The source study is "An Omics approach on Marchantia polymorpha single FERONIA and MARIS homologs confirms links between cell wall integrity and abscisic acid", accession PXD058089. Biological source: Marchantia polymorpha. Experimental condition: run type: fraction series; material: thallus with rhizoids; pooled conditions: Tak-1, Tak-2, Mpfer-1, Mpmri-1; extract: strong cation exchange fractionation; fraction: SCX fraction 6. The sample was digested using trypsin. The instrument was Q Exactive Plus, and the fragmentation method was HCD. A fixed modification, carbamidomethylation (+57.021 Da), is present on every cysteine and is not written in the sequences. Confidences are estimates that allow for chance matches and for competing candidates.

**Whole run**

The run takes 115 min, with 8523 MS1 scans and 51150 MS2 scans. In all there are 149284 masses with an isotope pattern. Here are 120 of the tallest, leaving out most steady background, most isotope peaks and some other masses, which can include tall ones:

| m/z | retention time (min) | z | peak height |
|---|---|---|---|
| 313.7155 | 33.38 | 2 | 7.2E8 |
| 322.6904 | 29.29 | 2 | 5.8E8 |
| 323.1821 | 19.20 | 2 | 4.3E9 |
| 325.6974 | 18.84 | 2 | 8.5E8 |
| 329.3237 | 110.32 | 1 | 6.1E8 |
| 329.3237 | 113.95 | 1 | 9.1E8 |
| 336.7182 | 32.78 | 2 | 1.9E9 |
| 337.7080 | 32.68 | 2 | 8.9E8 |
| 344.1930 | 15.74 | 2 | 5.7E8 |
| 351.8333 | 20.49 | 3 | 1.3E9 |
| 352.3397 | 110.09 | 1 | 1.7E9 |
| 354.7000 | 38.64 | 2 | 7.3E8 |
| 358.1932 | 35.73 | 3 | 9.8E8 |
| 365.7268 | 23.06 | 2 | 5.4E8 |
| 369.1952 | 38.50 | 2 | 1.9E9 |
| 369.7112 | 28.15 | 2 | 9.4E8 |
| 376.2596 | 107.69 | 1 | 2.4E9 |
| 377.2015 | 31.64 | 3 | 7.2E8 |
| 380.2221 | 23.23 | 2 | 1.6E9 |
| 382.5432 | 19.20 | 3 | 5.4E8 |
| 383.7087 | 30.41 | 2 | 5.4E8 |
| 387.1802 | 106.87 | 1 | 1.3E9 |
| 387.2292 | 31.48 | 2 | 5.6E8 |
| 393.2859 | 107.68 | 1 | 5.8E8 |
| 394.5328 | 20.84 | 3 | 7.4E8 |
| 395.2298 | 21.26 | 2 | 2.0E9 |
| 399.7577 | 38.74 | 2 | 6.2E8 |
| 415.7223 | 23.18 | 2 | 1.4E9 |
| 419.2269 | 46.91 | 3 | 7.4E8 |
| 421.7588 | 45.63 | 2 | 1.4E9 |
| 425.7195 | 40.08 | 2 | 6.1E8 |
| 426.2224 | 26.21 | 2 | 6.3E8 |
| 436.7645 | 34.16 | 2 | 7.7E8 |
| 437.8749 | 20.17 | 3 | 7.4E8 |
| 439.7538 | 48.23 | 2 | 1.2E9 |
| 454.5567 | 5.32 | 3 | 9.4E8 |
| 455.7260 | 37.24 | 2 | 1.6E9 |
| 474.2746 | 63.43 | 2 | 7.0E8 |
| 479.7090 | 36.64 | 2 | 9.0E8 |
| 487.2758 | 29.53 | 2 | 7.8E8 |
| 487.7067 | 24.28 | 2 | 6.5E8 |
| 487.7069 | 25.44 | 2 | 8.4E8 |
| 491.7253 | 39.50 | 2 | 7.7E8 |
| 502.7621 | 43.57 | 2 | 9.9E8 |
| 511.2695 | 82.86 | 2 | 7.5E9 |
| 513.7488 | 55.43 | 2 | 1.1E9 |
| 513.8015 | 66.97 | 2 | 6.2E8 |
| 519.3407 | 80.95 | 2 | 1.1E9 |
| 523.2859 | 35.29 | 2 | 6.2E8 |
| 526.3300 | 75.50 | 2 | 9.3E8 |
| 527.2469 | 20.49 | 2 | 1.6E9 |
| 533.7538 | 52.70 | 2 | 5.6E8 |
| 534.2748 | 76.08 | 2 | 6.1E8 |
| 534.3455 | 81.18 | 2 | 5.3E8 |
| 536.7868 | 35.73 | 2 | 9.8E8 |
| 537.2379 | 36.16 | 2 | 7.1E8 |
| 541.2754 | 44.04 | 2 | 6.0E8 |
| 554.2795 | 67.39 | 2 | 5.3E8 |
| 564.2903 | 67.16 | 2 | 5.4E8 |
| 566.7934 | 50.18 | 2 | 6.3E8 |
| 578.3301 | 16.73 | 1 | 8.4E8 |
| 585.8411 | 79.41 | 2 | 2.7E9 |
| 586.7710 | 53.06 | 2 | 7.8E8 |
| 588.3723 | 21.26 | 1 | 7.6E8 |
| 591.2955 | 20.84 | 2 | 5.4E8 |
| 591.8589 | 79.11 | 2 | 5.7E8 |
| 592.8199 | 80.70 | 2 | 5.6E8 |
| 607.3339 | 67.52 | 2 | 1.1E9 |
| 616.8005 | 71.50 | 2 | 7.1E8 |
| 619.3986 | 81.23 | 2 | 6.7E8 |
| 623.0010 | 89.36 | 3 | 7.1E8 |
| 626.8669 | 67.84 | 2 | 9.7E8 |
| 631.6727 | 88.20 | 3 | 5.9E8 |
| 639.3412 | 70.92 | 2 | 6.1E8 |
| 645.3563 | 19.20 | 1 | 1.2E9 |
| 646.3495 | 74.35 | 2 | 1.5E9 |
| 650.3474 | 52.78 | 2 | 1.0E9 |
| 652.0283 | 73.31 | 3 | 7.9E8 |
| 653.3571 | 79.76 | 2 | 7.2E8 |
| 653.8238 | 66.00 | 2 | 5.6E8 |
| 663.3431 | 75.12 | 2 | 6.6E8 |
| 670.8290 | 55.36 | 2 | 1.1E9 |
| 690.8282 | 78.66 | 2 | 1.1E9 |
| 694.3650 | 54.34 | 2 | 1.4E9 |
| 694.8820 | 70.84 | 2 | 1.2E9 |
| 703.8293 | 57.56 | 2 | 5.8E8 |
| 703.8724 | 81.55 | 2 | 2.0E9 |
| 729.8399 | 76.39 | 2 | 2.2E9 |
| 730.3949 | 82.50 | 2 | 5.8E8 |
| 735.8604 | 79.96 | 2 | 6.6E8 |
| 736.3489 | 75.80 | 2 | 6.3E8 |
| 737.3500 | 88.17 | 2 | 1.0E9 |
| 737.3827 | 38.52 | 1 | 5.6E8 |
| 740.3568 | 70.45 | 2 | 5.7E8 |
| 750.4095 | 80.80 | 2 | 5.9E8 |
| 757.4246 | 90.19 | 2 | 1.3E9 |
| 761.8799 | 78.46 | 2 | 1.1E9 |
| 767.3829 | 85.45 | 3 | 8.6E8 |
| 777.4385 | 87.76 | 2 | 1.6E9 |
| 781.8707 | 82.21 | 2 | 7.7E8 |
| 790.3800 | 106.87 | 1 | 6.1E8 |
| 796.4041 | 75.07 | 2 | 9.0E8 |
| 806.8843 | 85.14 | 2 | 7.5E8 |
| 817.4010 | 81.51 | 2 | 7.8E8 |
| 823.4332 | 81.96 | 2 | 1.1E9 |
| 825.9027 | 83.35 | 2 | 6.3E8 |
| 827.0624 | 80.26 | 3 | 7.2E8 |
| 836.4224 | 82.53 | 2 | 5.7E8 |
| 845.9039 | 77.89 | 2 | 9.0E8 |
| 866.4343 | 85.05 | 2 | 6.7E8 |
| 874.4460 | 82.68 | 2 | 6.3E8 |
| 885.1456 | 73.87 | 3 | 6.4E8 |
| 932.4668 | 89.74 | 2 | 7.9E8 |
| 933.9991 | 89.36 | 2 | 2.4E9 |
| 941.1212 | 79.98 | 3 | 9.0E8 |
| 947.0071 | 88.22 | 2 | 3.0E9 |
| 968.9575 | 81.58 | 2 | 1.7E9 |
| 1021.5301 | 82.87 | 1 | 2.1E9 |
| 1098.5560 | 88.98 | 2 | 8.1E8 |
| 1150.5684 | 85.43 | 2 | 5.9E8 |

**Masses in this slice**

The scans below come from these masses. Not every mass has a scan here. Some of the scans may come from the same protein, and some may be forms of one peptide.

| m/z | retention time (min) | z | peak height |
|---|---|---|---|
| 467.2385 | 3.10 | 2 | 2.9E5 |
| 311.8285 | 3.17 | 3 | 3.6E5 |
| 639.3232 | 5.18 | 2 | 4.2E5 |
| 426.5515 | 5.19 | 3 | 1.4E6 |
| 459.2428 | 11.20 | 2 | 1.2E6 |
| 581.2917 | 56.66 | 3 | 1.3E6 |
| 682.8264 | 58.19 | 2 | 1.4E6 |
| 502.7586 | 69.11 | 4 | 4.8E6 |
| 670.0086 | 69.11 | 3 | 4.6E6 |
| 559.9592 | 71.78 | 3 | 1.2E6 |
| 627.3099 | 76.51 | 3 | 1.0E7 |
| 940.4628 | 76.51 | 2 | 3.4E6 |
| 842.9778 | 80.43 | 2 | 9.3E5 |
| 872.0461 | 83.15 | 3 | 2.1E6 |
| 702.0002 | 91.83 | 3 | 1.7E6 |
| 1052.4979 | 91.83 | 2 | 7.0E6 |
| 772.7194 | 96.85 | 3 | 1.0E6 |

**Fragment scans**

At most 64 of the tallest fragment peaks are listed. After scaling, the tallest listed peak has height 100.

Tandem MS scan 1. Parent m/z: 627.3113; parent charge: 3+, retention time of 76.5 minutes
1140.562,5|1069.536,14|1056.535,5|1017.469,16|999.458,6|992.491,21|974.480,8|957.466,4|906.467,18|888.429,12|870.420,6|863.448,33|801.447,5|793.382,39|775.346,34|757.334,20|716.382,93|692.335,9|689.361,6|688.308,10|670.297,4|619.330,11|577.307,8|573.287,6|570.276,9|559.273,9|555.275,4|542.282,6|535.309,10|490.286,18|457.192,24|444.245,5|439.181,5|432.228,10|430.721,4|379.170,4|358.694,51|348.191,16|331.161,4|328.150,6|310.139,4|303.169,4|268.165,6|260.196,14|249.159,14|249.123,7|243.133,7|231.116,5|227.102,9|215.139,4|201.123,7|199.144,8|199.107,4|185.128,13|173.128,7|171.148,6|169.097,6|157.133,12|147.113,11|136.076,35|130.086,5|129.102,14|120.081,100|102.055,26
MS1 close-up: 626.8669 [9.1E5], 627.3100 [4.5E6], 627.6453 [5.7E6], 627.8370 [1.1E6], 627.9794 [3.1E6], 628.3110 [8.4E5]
Candidates: {"SDKLDESIEFPETEIK": "99%"}
Fragment ions:
ion	m/z
y1	147.11
y2	260.20
y4	490.29
y5	619.33
y6	716.38
y6 2+	358.69
y7	863.45
y7 2+	432.23
y8	992.49
b3	331.16
b4	444.25
b5	559.27
b6	688.31
b7	775.35
b8	888.43
b9	1017.47
y1-H2O	129.10
y1-NH3	130.09
y8-H2O	974.48
b6-H2O	670.30
b7-H2O	757.33
b7-H2O 2+	379.17
b8-H2O	870.42
b9-H2O	999.46
a3	303.17
int. SI-CO	173.13
int. PE-CO	199.11
int. SI	201.12
int. IE-CO	215.14
int. PE	227.10
int. IE	243.13
int. PET-H2O	310.14
int. PET	328.15
int. PETE	457.19
int. PETEI	570.28
imm. E	102.06
imm. F	120.08

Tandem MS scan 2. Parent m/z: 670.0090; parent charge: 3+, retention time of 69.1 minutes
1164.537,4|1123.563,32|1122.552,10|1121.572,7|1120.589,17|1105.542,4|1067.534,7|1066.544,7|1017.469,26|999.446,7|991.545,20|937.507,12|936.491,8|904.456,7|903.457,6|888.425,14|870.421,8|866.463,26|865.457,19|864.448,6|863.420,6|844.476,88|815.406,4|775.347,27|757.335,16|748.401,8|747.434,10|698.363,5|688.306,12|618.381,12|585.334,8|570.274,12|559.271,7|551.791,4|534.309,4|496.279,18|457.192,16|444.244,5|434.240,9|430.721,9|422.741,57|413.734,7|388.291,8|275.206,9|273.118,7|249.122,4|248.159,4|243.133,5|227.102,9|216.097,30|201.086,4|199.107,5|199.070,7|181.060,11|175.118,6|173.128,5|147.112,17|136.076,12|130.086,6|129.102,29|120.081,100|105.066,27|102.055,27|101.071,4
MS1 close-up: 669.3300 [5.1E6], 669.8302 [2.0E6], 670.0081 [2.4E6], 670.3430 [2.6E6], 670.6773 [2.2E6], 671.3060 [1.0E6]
Relative to scan 1, this peptide measures about 128.09 Da heavier. Recurring here: scan 1's b4, b5, b6, b7, b8, b9 and y1. Shifted by that mass, divided by the ion's charge: scan 1's y2 to 388.29 (y3 here), y4 to 618.38 (y5 here), y6 to 844.48 (y7 here), y6 2+ to 422.74 (y7 2+ here), y7 to 991.55 (y8 here).
Candidates: {"SDKLDESIEFPETEIKK": "99%"}
Fragment ions:
ion	m/z
y1	147.11
y2	275.21
y3	388.29
y5	618.38
y7	844.48
y7 2+	422.74
y8	991.55
y8 2+	496.28
y9	1120.59
b4	444.24
b5	559.27
b6	688.31
b7	775.35
b8	888.43
b9	1017.47
b10	1164.54
y1-H2O	129.10
y1-NH3	130.09
y7-H2O 2+	413.73
y9-H2O 2+	551.79
b7-H2O	757.34
b8-H2O	870.42
int. PE-CO	199.11
int. PE	227.10
int. IE	243.13
int. PETE	457.19
int. PETEI	570.27
imm. E	102.06
imm. F	120.08

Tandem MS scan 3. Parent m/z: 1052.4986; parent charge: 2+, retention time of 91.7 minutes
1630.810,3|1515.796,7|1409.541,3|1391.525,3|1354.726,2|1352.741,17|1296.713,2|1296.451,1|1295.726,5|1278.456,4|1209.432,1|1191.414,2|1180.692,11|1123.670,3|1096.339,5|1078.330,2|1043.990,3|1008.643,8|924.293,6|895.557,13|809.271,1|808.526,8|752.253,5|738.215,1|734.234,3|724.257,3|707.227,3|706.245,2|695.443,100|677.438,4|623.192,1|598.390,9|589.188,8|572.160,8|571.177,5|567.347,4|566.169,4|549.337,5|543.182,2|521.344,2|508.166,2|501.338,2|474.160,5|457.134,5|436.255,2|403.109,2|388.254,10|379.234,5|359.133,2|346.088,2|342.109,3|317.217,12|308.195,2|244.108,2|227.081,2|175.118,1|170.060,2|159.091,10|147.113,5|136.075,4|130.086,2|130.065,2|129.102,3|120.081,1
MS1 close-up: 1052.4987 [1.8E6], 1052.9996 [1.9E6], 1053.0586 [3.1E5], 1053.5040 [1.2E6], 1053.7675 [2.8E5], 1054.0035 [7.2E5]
Candidates: {"WGDDDYGDGDLSLPPLAGLK": "99%"}
Fragment ions:
ion	m/z
y1	147.11
y3	317.22
y4	388.25
y5	501.34
y6	598.39
y7	695.44
y8	808.53
y9	895.56
y10	1008.64
y11	1123.67
y12	1180.69
y13	1295.73
y14	1352.74
y15	1515.80
y16	1630.81
b2	244.11
b3	359.13
b4	474.16
b5	589.19
b6	752.25
b7	809.27
b8	924.29
b10	1096.34
b11	1209.43
b12	1296.45
b13	1409.54
y1-H2O	129.10
y1-NH3	130.09
b5-H2O	571.18
b6-H2O	734.23
b10-H2O	1078.33
b11-H2O	1191.41
b12-H2O	1278.46
b13-H2O	1391.53
a6	724.26
parent-NH3 2+	1043.99
int. LPP	308.20
int. DDD	346.09
int. PPLA	379.23
int. GDDD	403.11
int. PPLAG	436.26
int. PPLAGL	549.34
imm. Y	136.08
imm. W	159.09

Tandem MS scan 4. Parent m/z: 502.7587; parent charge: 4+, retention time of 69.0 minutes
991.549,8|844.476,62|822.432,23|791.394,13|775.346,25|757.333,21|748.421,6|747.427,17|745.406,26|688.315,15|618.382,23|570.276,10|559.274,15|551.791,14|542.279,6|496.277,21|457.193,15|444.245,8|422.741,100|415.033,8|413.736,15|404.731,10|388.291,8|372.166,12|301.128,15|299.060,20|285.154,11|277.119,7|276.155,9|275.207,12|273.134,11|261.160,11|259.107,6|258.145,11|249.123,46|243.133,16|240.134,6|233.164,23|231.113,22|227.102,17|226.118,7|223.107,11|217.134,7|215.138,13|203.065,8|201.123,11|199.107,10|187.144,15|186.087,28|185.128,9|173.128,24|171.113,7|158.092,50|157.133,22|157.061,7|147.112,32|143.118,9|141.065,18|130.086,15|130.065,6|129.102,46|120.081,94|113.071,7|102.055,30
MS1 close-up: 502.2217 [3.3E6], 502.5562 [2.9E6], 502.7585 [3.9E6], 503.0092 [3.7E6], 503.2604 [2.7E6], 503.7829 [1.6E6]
Same neutral mass as scan 2, in a different charge state and at about the same time. The peaks in common include scan 2's y1, y2, y3, y5, y7, y7 2+, y8 and y8 2+.
Candidates: {"SDKLDESIEFPETEIKK": "99%"}
Fragment ions:
ion	m/z
y1	147.11
y2	275.21
y3	388.29
y5	618.38
y6	747.43
y7	844.48
y7 2+	422.74
y8	991.55
y8 2+	496.28
b2	203.07
b4	444.25
b5	559.27
b6	688.32
b7	775.35
y1-H2O	129.10
y1-NH3	130.09
y7-H2O 2+	413.74
y9-H2O 2+	551.79
b7-H2O	757.33
int. SI-CO	173.13
int. PE-CO	199.11
int. SI	201.12
int. IE-CO	215.14
int. PE	227.10
int. IE	243.13
int. EF-CO	249.12
int. EF-H2O	259.11
int. EF	277.12
int. PETE	457.19
int. PETEI	570.28
imm. E	102.06
imm. F	120.08

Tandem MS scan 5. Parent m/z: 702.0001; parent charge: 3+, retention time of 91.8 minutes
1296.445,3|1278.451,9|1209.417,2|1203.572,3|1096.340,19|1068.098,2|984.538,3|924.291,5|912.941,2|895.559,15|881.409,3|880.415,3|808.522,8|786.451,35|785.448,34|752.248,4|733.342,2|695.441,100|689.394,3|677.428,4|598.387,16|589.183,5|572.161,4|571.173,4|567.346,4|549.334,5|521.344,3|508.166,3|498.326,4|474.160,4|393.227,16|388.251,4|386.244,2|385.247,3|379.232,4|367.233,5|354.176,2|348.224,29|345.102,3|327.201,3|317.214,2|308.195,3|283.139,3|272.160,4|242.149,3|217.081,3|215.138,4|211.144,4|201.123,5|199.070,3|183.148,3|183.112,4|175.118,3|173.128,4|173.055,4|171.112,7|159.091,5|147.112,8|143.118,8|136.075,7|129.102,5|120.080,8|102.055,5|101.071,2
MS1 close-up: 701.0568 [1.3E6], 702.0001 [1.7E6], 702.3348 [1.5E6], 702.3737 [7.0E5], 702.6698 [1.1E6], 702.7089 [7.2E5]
The same neutral mass as scan 3, at another charge and at about the same time. Shared peaks include that scan's b12, y1, y3, y4, y6, y7, y8 and y9.
Candidates: {"WGDDDYGDGDLSLPPLAGLK": "99%"}
Fragment ions:
ion	m/z
y1	147.11
y3	317.21
y4	388.25
y6	598.39
y7	695.44
y7 2+	348.22
y8	808.52
y9	895.56
b4	474.16
b5	589.18
b6	752.25
b8	924.29
b10	1096.34
b11	1209.42
b12	1296.45
y1-H2O	129.10
b5-H2O	571.17
b12-H2O	1278.45
int. GL-CO	143.12
int. GL	171.11
int. GD	173.06
int. LS-CO	173.13
int. LS-H2O	183.11
int. LP-CO	183.15
int. LS	201.12
int. LP	211.14
int. LAG	242.15
int. LPP	308.20
int. GDGD	345.10
int. PPLA	379.23
int. PPLAGL	549.33
imm. Y	136.08
imm. W	159.09

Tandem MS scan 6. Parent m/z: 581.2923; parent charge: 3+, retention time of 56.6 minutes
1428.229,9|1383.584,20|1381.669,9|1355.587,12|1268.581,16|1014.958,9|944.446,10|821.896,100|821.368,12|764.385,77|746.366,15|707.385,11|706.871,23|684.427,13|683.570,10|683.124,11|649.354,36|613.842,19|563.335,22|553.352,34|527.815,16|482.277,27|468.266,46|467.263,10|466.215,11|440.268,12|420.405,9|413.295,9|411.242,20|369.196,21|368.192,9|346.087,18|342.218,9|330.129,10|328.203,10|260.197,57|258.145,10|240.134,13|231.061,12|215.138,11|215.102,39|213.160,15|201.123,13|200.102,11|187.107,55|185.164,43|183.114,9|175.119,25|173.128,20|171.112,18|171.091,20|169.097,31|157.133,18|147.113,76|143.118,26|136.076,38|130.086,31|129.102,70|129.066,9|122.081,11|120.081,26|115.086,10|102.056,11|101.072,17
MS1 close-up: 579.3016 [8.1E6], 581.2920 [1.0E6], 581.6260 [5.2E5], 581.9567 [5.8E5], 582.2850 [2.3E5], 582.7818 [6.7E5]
Candidates: {"VDDDAGDVDRPEVVLK": "99%"}
Fragment ions:
ion	m/z
y1	147.11
y2	260.20
y6	684.43
y9 2+	527.82
y11 2+	613.84
y12 2+	649.35
y13 2+	706.87
y14 2+	764.39
y15 2+	821.90
b2	215.10
b3	330.13
y1-H2O	129.10
y1-NH3	130.09
a2	187.11
int. DDD	346.09
imm. E	102.06

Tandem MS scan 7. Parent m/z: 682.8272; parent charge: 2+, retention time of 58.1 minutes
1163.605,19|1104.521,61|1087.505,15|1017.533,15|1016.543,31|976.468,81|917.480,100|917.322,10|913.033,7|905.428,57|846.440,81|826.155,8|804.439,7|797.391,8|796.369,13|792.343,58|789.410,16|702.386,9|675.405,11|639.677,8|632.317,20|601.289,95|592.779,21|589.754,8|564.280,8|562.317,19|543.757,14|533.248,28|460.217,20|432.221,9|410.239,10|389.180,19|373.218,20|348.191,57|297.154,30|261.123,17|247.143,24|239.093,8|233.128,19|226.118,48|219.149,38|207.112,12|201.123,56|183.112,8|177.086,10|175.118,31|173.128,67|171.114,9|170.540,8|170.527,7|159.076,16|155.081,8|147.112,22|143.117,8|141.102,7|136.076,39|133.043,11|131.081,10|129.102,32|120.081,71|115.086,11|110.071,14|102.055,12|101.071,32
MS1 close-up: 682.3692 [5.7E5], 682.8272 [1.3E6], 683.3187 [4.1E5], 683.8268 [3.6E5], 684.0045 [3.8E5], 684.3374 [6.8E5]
Candidates: {"YPQALCVCPTR": "99%"}
Fragment ions:
ion	m/z
y1	175.12
y3	373.22
y4	533.25
y5	632.32
y6	792.34
y7	905.43
y8	976.47
y9	1104.52
y10 2+	601.29
b2	261.12
b3	389.18
b4	460.22
y9-NH3	1087.51
y9-H2O 2+	543.76
y10-NH3 2+	592.78
a2	233.13
a4	432.22
int. PQA	297.15
int. PQAL	410.24
imm. Q	101.07
imm. C(cam)	133.04
imm. Y	136.08
Probably mixed in: TVFVAGSTGQIGAR, 2+, precursor 682.37. Ions: b2 201.12, b3 348.19, y7 702.39, y9 846.44, y10 917.48, y11 1016.54, y12 1163.61

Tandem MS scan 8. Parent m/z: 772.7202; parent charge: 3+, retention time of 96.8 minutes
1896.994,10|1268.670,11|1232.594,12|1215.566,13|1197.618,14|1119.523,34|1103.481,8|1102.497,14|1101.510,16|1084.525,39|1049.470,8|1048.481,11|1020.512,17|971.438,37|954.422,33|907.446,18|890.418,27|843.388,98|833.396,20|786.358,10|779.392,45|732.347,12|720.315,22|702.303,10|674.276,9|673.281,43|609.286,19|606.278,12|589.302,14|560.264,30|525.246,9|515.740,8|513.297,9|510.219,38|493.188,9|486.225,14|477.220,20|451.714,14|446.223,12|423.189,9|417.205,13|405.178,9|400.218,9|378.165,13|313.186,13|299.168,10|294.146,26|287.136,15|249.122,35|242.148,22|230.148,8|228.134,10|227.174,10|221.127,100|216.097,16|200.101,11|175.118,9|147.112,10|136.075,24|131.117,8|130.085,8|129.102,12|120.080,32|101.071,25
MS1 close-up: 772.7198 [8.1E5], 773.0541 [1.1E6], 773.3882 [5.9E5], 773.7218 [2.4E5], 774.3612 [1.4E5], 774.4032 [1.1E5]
Candidates: {"TFEDLNLSQALLQGLYSEM[+15.9949]K": "99%"}
Fragment ions:
ion	m/z
y1	147.11
y2	294.15
y3	423.19
y4	510.22
y5	673.28
y6	786.36
y7	843.39
y8	971.44
y8 2+	486.23
y9	1084.53
y10	1197.62
b2	249.12
b3	378.17
b4	493.19
b5	606.28
b6	720.32
b7	833.40
b9	1048.48
b10	1119.52
b11	1232.59
y1-H2O	129.10
y1-NH3	130.09
y2-CH4SO	230.15
y3-H2O	405.18
y4-CH4SO	446.22
y5-CH4SO	609.29
y7-CH4SO	779.39
y8-CH4SO	907.45
y8-NH3	954.42
y8-H2O 2+	477.22
b6-H2O	702.30
b10-H2O	1101.51
b10-NH3	1102.50
b11-NH3	1215.57
a2	221.13
int. QA	200.10
int. SQ	216.10
int. LL	227.17
int. LN	228.13
int. LQ	242.15
int. LQG	299.17
int. QAL	313.19
int. LSQA	400.22
imm. Q	101.07
imm. F	120.08
imm. Y	136.08

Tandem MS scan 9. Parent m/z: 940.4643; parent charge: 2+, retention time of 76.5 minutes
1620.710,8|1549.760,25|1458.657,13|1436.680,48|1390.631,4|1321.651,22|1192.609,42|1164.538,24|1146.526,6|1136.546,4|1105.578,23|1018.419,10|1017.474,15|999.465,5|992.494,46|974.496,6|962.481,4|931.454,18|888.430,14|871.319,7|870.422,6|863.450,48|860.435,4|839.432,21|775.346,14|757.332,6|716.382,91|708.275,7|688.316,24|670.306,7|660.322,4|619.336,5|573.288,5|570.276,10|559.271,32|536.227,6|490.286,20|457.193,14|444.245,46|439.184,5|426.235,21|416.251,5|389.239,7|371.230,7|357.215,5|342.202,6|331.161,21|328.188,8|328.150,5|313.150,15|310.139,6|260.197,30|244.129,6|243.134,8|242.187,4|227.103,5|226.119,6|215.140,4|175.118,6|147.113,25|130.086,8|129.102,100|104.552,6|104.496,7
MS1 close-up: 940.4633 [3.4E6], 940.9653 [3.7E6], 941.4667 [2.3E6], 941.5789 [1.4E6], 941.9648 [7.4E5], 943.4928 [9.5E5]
The same neutral mass as scan 1, at another charge and at about the same time. Shared peaks include scan 1's b8, b9, y1, y2, y4, y6, y7 and y8.
Candidates: {"SDKLDESIEFPETEIK": "99%"}
Fragment ions:
ion	m/z
y1	147.11
y2	260.20
y3	389.24
y4	490.29
y6	716.38
y7	863.45
y8	992.49
y9	1105.58
y10	1192.61
y11	1321.65
y12	1436.68
y13	1549.76
y14 2+	839.43
b3	331.16
b4	444.25
b5	559.27
b6	688.32
b7	775.35
b8	888.43
b9	1017.47
b10	1164.54
b12	1390.63
y1-H2O	129.10
y1-NH3	130.09
y2-H2O	242.19
y3-H2O	371.23
b3-H2O	313.15
b4-H2O	426.24
b6-H2O	670.31
b7-H2O	757.33
b8-H2O	870.42
b9-H2O	999.47
b10-H2O	1146.53
a4	416.25
a6	660.32
a8	860.44
a10	1136.55
parent-H2O 2+	931.45
int. IE-CO	215.14
int. PE	227.10
int. IE	243.13
int. DK	244.13
int. PET-H2O	310.14
int. PET	328.15
int. DKL	357.22
int. PETE	457.19
int. PETEI	570.28

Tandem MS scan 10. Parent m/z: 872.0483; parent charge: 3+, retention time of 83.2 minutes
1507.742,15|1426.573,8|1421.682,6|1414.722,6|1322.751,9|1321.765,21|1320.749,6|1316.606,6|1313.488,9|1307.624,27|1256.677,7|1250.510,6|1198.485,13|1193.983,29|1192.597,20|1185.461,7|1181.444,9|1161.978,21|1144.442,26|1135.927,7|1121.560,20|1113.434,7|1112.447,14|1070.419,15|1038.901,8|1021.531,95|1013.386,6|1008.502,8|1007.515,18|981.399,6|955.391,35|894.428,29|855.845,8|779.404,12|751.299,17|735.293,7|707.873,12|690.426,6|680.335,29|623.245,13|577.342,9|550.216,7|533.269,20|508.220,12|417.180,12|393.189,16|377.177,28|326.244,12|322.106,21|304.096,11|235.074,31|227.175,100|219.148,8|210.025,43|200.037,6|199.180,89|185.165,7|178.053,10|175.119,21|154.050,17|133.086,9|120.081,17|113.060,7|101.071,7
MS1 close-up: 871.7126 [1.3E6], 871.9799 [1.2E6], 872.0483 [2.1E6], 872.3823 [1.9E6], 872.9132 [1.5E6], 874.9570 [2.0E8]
Candidates: {"ILVFDEADHM[+15.9949]LDQDGFQDDSMR isolated at M+1": "95%"}
Fragment ions:
ion	m/z
y1	175.12
y3	393.19
y4	508.22
y5	623.25
y6	751.30
y8	955.39
y9	1070.42
y10	1198.49
y11	1313.49
y12	1426.57
y14 2+	855.85
y17 2+	1013.39
y19 2+	1144.44
y20 2+	1193.98
y21 2+	1250.51
b2	227.18
b3	326.24
y10-NH3	1181.44
y17-CH4SO 2+	981.40
y19-CH4SO 2+	1112.45
y19-NH3 2+	1135.93
y20-CH4SO 2+	1161.98
y20-NH3 2+	1185.46
a2	199.18
imm. Q	101.07
imm. F	120.08

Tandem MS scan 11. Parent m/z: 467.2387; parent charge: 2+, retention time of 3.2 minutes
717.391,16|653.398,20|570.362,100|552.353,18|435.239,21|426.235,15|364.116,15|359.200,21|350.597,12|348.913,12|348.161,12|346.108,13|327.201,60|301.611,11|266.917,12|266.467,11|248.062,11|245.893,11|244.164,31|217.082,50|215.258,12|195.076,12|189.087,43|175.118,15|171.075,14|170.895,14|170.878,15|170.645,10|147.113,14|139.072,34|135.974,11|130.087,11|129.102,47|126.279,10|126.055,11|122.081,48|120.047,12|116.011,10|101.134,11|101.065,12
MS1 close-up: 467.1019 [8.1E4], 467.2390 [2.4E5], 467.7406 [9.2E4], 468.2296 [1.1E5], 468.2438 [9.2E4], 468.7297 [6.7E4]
Candidates: {"SEM[+15.9949]PTKPK": "95%"}
Fragment ions:
ion	m/z
y1	147.11
y2	244.16
y5	570.36
y6	717.39
y6 2+	359.20
b2	217.08
b3	364.12
y1-H2O	129.10
y1-NH3	130.09
y5-H2O	552.35
y6-CH4SO	653.40
y6-CH4SO 2+	327.20
b3-H2O	346.11
a2	189.09
parent-CH4SO 2+	435.24

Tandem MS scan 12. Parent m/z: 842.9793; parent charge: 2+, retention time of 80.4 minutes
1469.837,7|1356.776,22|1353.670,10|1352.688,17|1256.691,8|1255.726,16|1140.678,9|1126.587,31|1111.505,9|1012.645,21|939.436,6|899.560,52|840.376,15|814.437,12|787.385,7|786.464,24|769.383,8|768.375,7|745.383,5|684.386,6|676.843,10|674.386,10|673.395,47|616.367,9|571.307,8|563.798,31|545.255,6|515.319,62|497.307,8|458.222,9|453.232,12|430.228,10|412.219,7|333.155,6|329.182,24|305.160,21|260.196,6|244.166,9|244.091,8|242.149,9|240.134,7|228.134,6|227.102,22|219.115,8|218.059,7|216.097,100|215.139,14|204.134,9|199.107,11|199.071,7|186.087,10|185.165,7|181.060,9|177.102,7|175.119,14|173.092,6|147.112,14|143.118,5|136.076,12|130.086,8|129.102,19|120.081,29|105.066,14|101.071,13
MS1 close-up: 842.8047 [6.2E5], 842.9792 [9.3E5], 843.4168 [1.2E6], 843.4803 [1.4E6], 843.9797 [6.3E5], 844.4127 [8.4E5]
Candidates: {"SQITDQIIIGTPGTLK": "99%"}
Fragment ions:
ion	m/z
y1	147.11
y2	260.20
y5	515.32
y6	616.37
y7	673.40
y8	786.46
y9	899.56
y10	1012.65
y11	1140.68
y12	1255.73
y13	1356.78
y14	1469.84
b2	216.10
b3	329.18
b4	430.23
b5	545.26
y1-H2O	129.10
y1-NH3	130.09
y5-H2O	497.31
b2-NH3	199.07
b4-H2O	412.22
b7-H2O	768.38
b7-NH3	769.38
int. TP	199.11
int. IT	215.14
int. QI	242.15
int. DQ	244.09
int. QITD	458.22
imm. Q	101.07

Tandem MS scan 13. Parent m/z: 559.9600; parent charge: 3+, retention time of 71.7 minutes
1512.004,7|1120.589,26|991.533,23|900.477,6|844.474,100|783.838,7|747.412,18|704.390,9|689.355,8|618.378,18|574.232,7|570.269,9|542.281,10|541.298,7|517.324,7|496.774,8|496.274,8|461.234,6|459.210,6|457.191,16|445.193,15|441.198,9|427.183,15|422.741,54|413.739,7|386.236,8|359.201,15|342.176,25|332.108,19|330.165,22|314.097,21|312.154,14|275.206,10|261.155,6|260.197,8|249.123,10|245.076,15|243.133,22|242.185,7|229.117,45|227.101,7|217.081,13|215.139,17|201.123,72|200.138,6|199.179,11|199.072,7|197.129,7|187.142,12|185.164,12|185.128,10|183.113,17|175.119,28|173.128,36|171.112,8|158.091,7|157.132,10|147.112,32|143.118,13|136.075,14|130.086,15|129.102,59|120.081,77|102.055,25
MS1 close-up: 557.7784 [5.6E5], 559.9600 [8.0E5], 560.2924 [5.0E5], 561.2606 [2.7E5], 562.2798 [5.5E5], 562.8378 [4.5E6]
Against scan 2, this peptide measures about 330.15 Da lighter. Shared peaks include scan 2's y1, y2, y5, y7, y7 2+, y8, y8 2+ and y9. Shifted by that mass: that scan's b5 to 229.12 (b2 here), b7 to 445.19 (b4 here).
Candidates: {"LDESIEFPETEIKK": "99%"}
Fragment ions:
ion	m/z
y1	147.11
y2	275.21
y5	618.38
y7	844.47
y7 2+	422.74
y8	991.53
y8 2+	496.27
y9	1120.59
b2	229.12
b4	445.19
y1-H2O	129.10
y1-NH3	130.09
y7-H2O 2+	413.74
b4-H2O	427.18
a2	201.12
a3	330.17
int. ES-H2O	199.07
int. IE-CO	215.14
int. ES	217.08
int. PE	227.10
int. IK	242.19
int. IE	243.13
int. DE	245.08
int. DES-H2O	314.10
int. DES	332.11
int. PETE	457.19
int. ESIE	459.21
imm. E	102.06
imm. F	120.08
y8 2+ isotope	496.77

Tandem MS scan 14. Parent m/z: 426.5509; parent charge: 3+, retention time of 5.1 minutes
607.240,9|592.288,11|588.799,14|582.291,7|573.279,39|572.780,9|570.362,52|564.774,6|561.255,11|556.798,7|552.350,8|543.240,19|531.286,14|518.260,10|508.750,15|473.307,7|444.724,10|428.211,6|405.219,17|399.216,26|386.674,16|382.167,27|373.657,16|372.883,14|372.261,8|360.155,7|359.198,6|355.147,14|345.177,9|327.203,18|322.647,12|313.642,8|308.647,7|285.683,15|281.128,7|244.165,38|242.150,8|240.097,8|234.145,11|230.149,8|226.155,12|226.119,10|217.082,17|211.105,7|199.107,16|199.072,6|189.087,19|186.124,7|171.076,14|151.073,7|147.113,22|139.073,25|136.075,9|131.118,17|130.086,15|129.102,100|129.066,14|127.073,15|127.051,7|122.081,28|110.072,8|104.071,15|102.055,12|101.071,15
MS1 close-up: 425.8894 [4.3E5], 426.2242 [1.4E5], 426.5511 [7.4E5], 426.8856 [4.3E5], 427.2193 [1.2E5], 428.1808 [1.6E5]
Compared with scan 11, this peptide measures about 344.17 Da heavier. Recurring here: scan 11's y1, y2, y5 and y6 2+. Shifted by that mass: that scan's b2 to 561.26 (b5 here).
Candidates: {"TDKSEM[+15.9949]PTKPK": "99%"}
Fragment ions:
ion	m/z
y1	147.11
y2	244.17
y3	372.26
y4	473.31
y5	570.36
y5 2+	285.68
y6 2+	359.20
y9 2+	531.29
y10 2+	588.80
b2	217.08
b3	345.18
b5	561.26
b5 2+	281.13
y1-H2O	129.10
y1-NH3	130.09
y2-H2O	226.16
y5-H2O	552.35
y6-CH4SO 2+	327.20
y10-CH4SO 2+	556.80
b2-H2O	199.07
b5-H2O	543.24
a2	189.09
parent-CH4SO 3+	405.22
imm. E	102.06

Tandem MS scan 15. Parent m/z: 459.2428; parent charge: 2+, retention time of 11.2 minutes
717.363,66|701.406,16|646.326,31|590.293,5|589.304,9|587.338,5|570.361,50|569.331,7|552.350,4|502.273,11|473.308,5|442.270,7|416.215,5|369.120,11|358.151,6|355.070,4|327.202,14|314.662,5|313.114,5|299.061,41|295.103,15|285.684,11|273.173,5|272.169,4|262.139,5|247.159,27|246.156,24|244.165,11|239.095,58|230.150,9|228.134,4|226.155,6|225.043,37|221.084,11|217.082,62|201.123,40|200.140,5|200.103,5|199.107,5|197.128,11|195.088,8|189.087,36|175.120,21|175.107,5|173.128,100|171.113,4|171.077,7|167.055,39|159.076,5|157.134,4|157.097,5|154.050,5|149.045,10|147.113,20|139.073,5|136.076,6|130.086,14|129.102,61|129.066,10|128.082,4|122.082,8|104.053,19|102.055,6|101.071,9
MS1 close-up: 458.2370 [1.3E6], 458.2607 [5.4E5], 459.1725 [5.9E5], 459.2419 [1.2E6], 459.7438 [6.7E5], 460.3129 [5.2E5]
Relative to scan 11, this peptide measures about 15.99 Da lighter. The peaks in common include that scan's b2, y1, y2 and y5. Moved by the same mass: that scan's y6 to 701.41.
Candidates: {"SEMPTKPK": "98%"}
Fragment ions:
ion	m/z
y1	147.11
y2	244.17
y4	473.31
y5	570.36
y5 2+	285.68
y6	701.41
b2	217.08
y1-H2O	129.10
y1-NH3	130.09
y2-H2O	226.16
y5-H2O	552.35
a2	189.09
int. PTK	327.20
imm. E	102.06
imm. M	104.05

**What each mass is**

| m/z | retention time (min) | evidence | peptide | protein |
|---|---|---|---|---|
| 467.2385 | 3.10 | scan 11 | SEM[+15.9949]PTKPK | RNA helicase (A0A176VDJ7) |
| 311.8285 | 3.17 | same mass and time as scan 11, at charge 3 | SEM[+15.9949]PTKPK | RNA helicase (A0A176VDJ7) |
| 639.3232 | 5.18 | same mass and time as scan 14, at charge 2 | TDKSEM[+15.9949]PTKPK | RNA helicase (A0A176VDJ7) |
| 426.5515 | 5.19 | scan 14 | TDKSEM[+15.9949]PTKPK | RNA helicase (A0A176VDJ7) |
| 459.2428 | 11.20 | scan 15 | SEMPTKPK | RNA helicase (A0A176VDJ7) |
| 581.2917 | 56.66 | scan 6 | VDDDAGDVDRPEVVLK | RNA helicase (A0A176VDJ7) |
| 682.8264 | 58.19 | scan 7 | YPQALCVCPTR | RNA helicase (A0A176VDJ7) |
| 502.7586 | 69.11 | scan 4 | SDKLDESIEFPETEIKK | RNA helicase (A0A176VDJ7) |
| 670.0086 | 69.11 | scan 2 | SDKLDESIEFPETEIKK | RNA helicase (A0A176VDJ7) |
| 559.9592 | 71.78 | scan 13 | LDESIEFPETEIKK | RNA helicase (A0A176VDJ7) |
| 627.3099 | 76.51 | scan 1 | SDKLDESIEFPETEIK | RNA helicase (A0A176VDJ7) |
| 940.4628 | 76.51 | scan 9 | SDKLDESIEFPETEIK | RNA helicase (A0A176VDJ7) |
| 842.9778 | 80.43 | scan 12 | SQITDQIIIGTPGTLK | RNA helicase (A0A176VDJ7) |
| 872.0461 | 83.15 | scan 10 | ILVFDEADHM[+15.9949]LDQDGFQDDSMR isolated at M+1 | RNA helicase (A0A176VDJ7) |
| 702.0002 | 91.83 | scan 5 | WGDDDYGDGDLSLPPLAGLK | RNA helicase (A0A176VDJ7) |
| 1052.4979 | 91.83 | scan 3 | WGDDDYGDGDLSLPPLAGLK | RNA helicase (A0A176VDJ7) |
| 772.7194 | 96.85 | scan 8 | TFEDLNLSQALLQGLYSEM[+15.9949]K | RNA helicase (A0A176VDJ7) |

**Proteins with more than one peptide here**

- Scans 1, 2, 3, 4, 5, 6, 7, 8, 9, 10, 11, 12, 13, 14 and 15: 11 peptides of RNA helicase (AXG93_1923s1700, A0A176VDJ7). These scans cover residues 69-132, 145-164, 215-225, 264-279 and 295-316 of its 548 residues.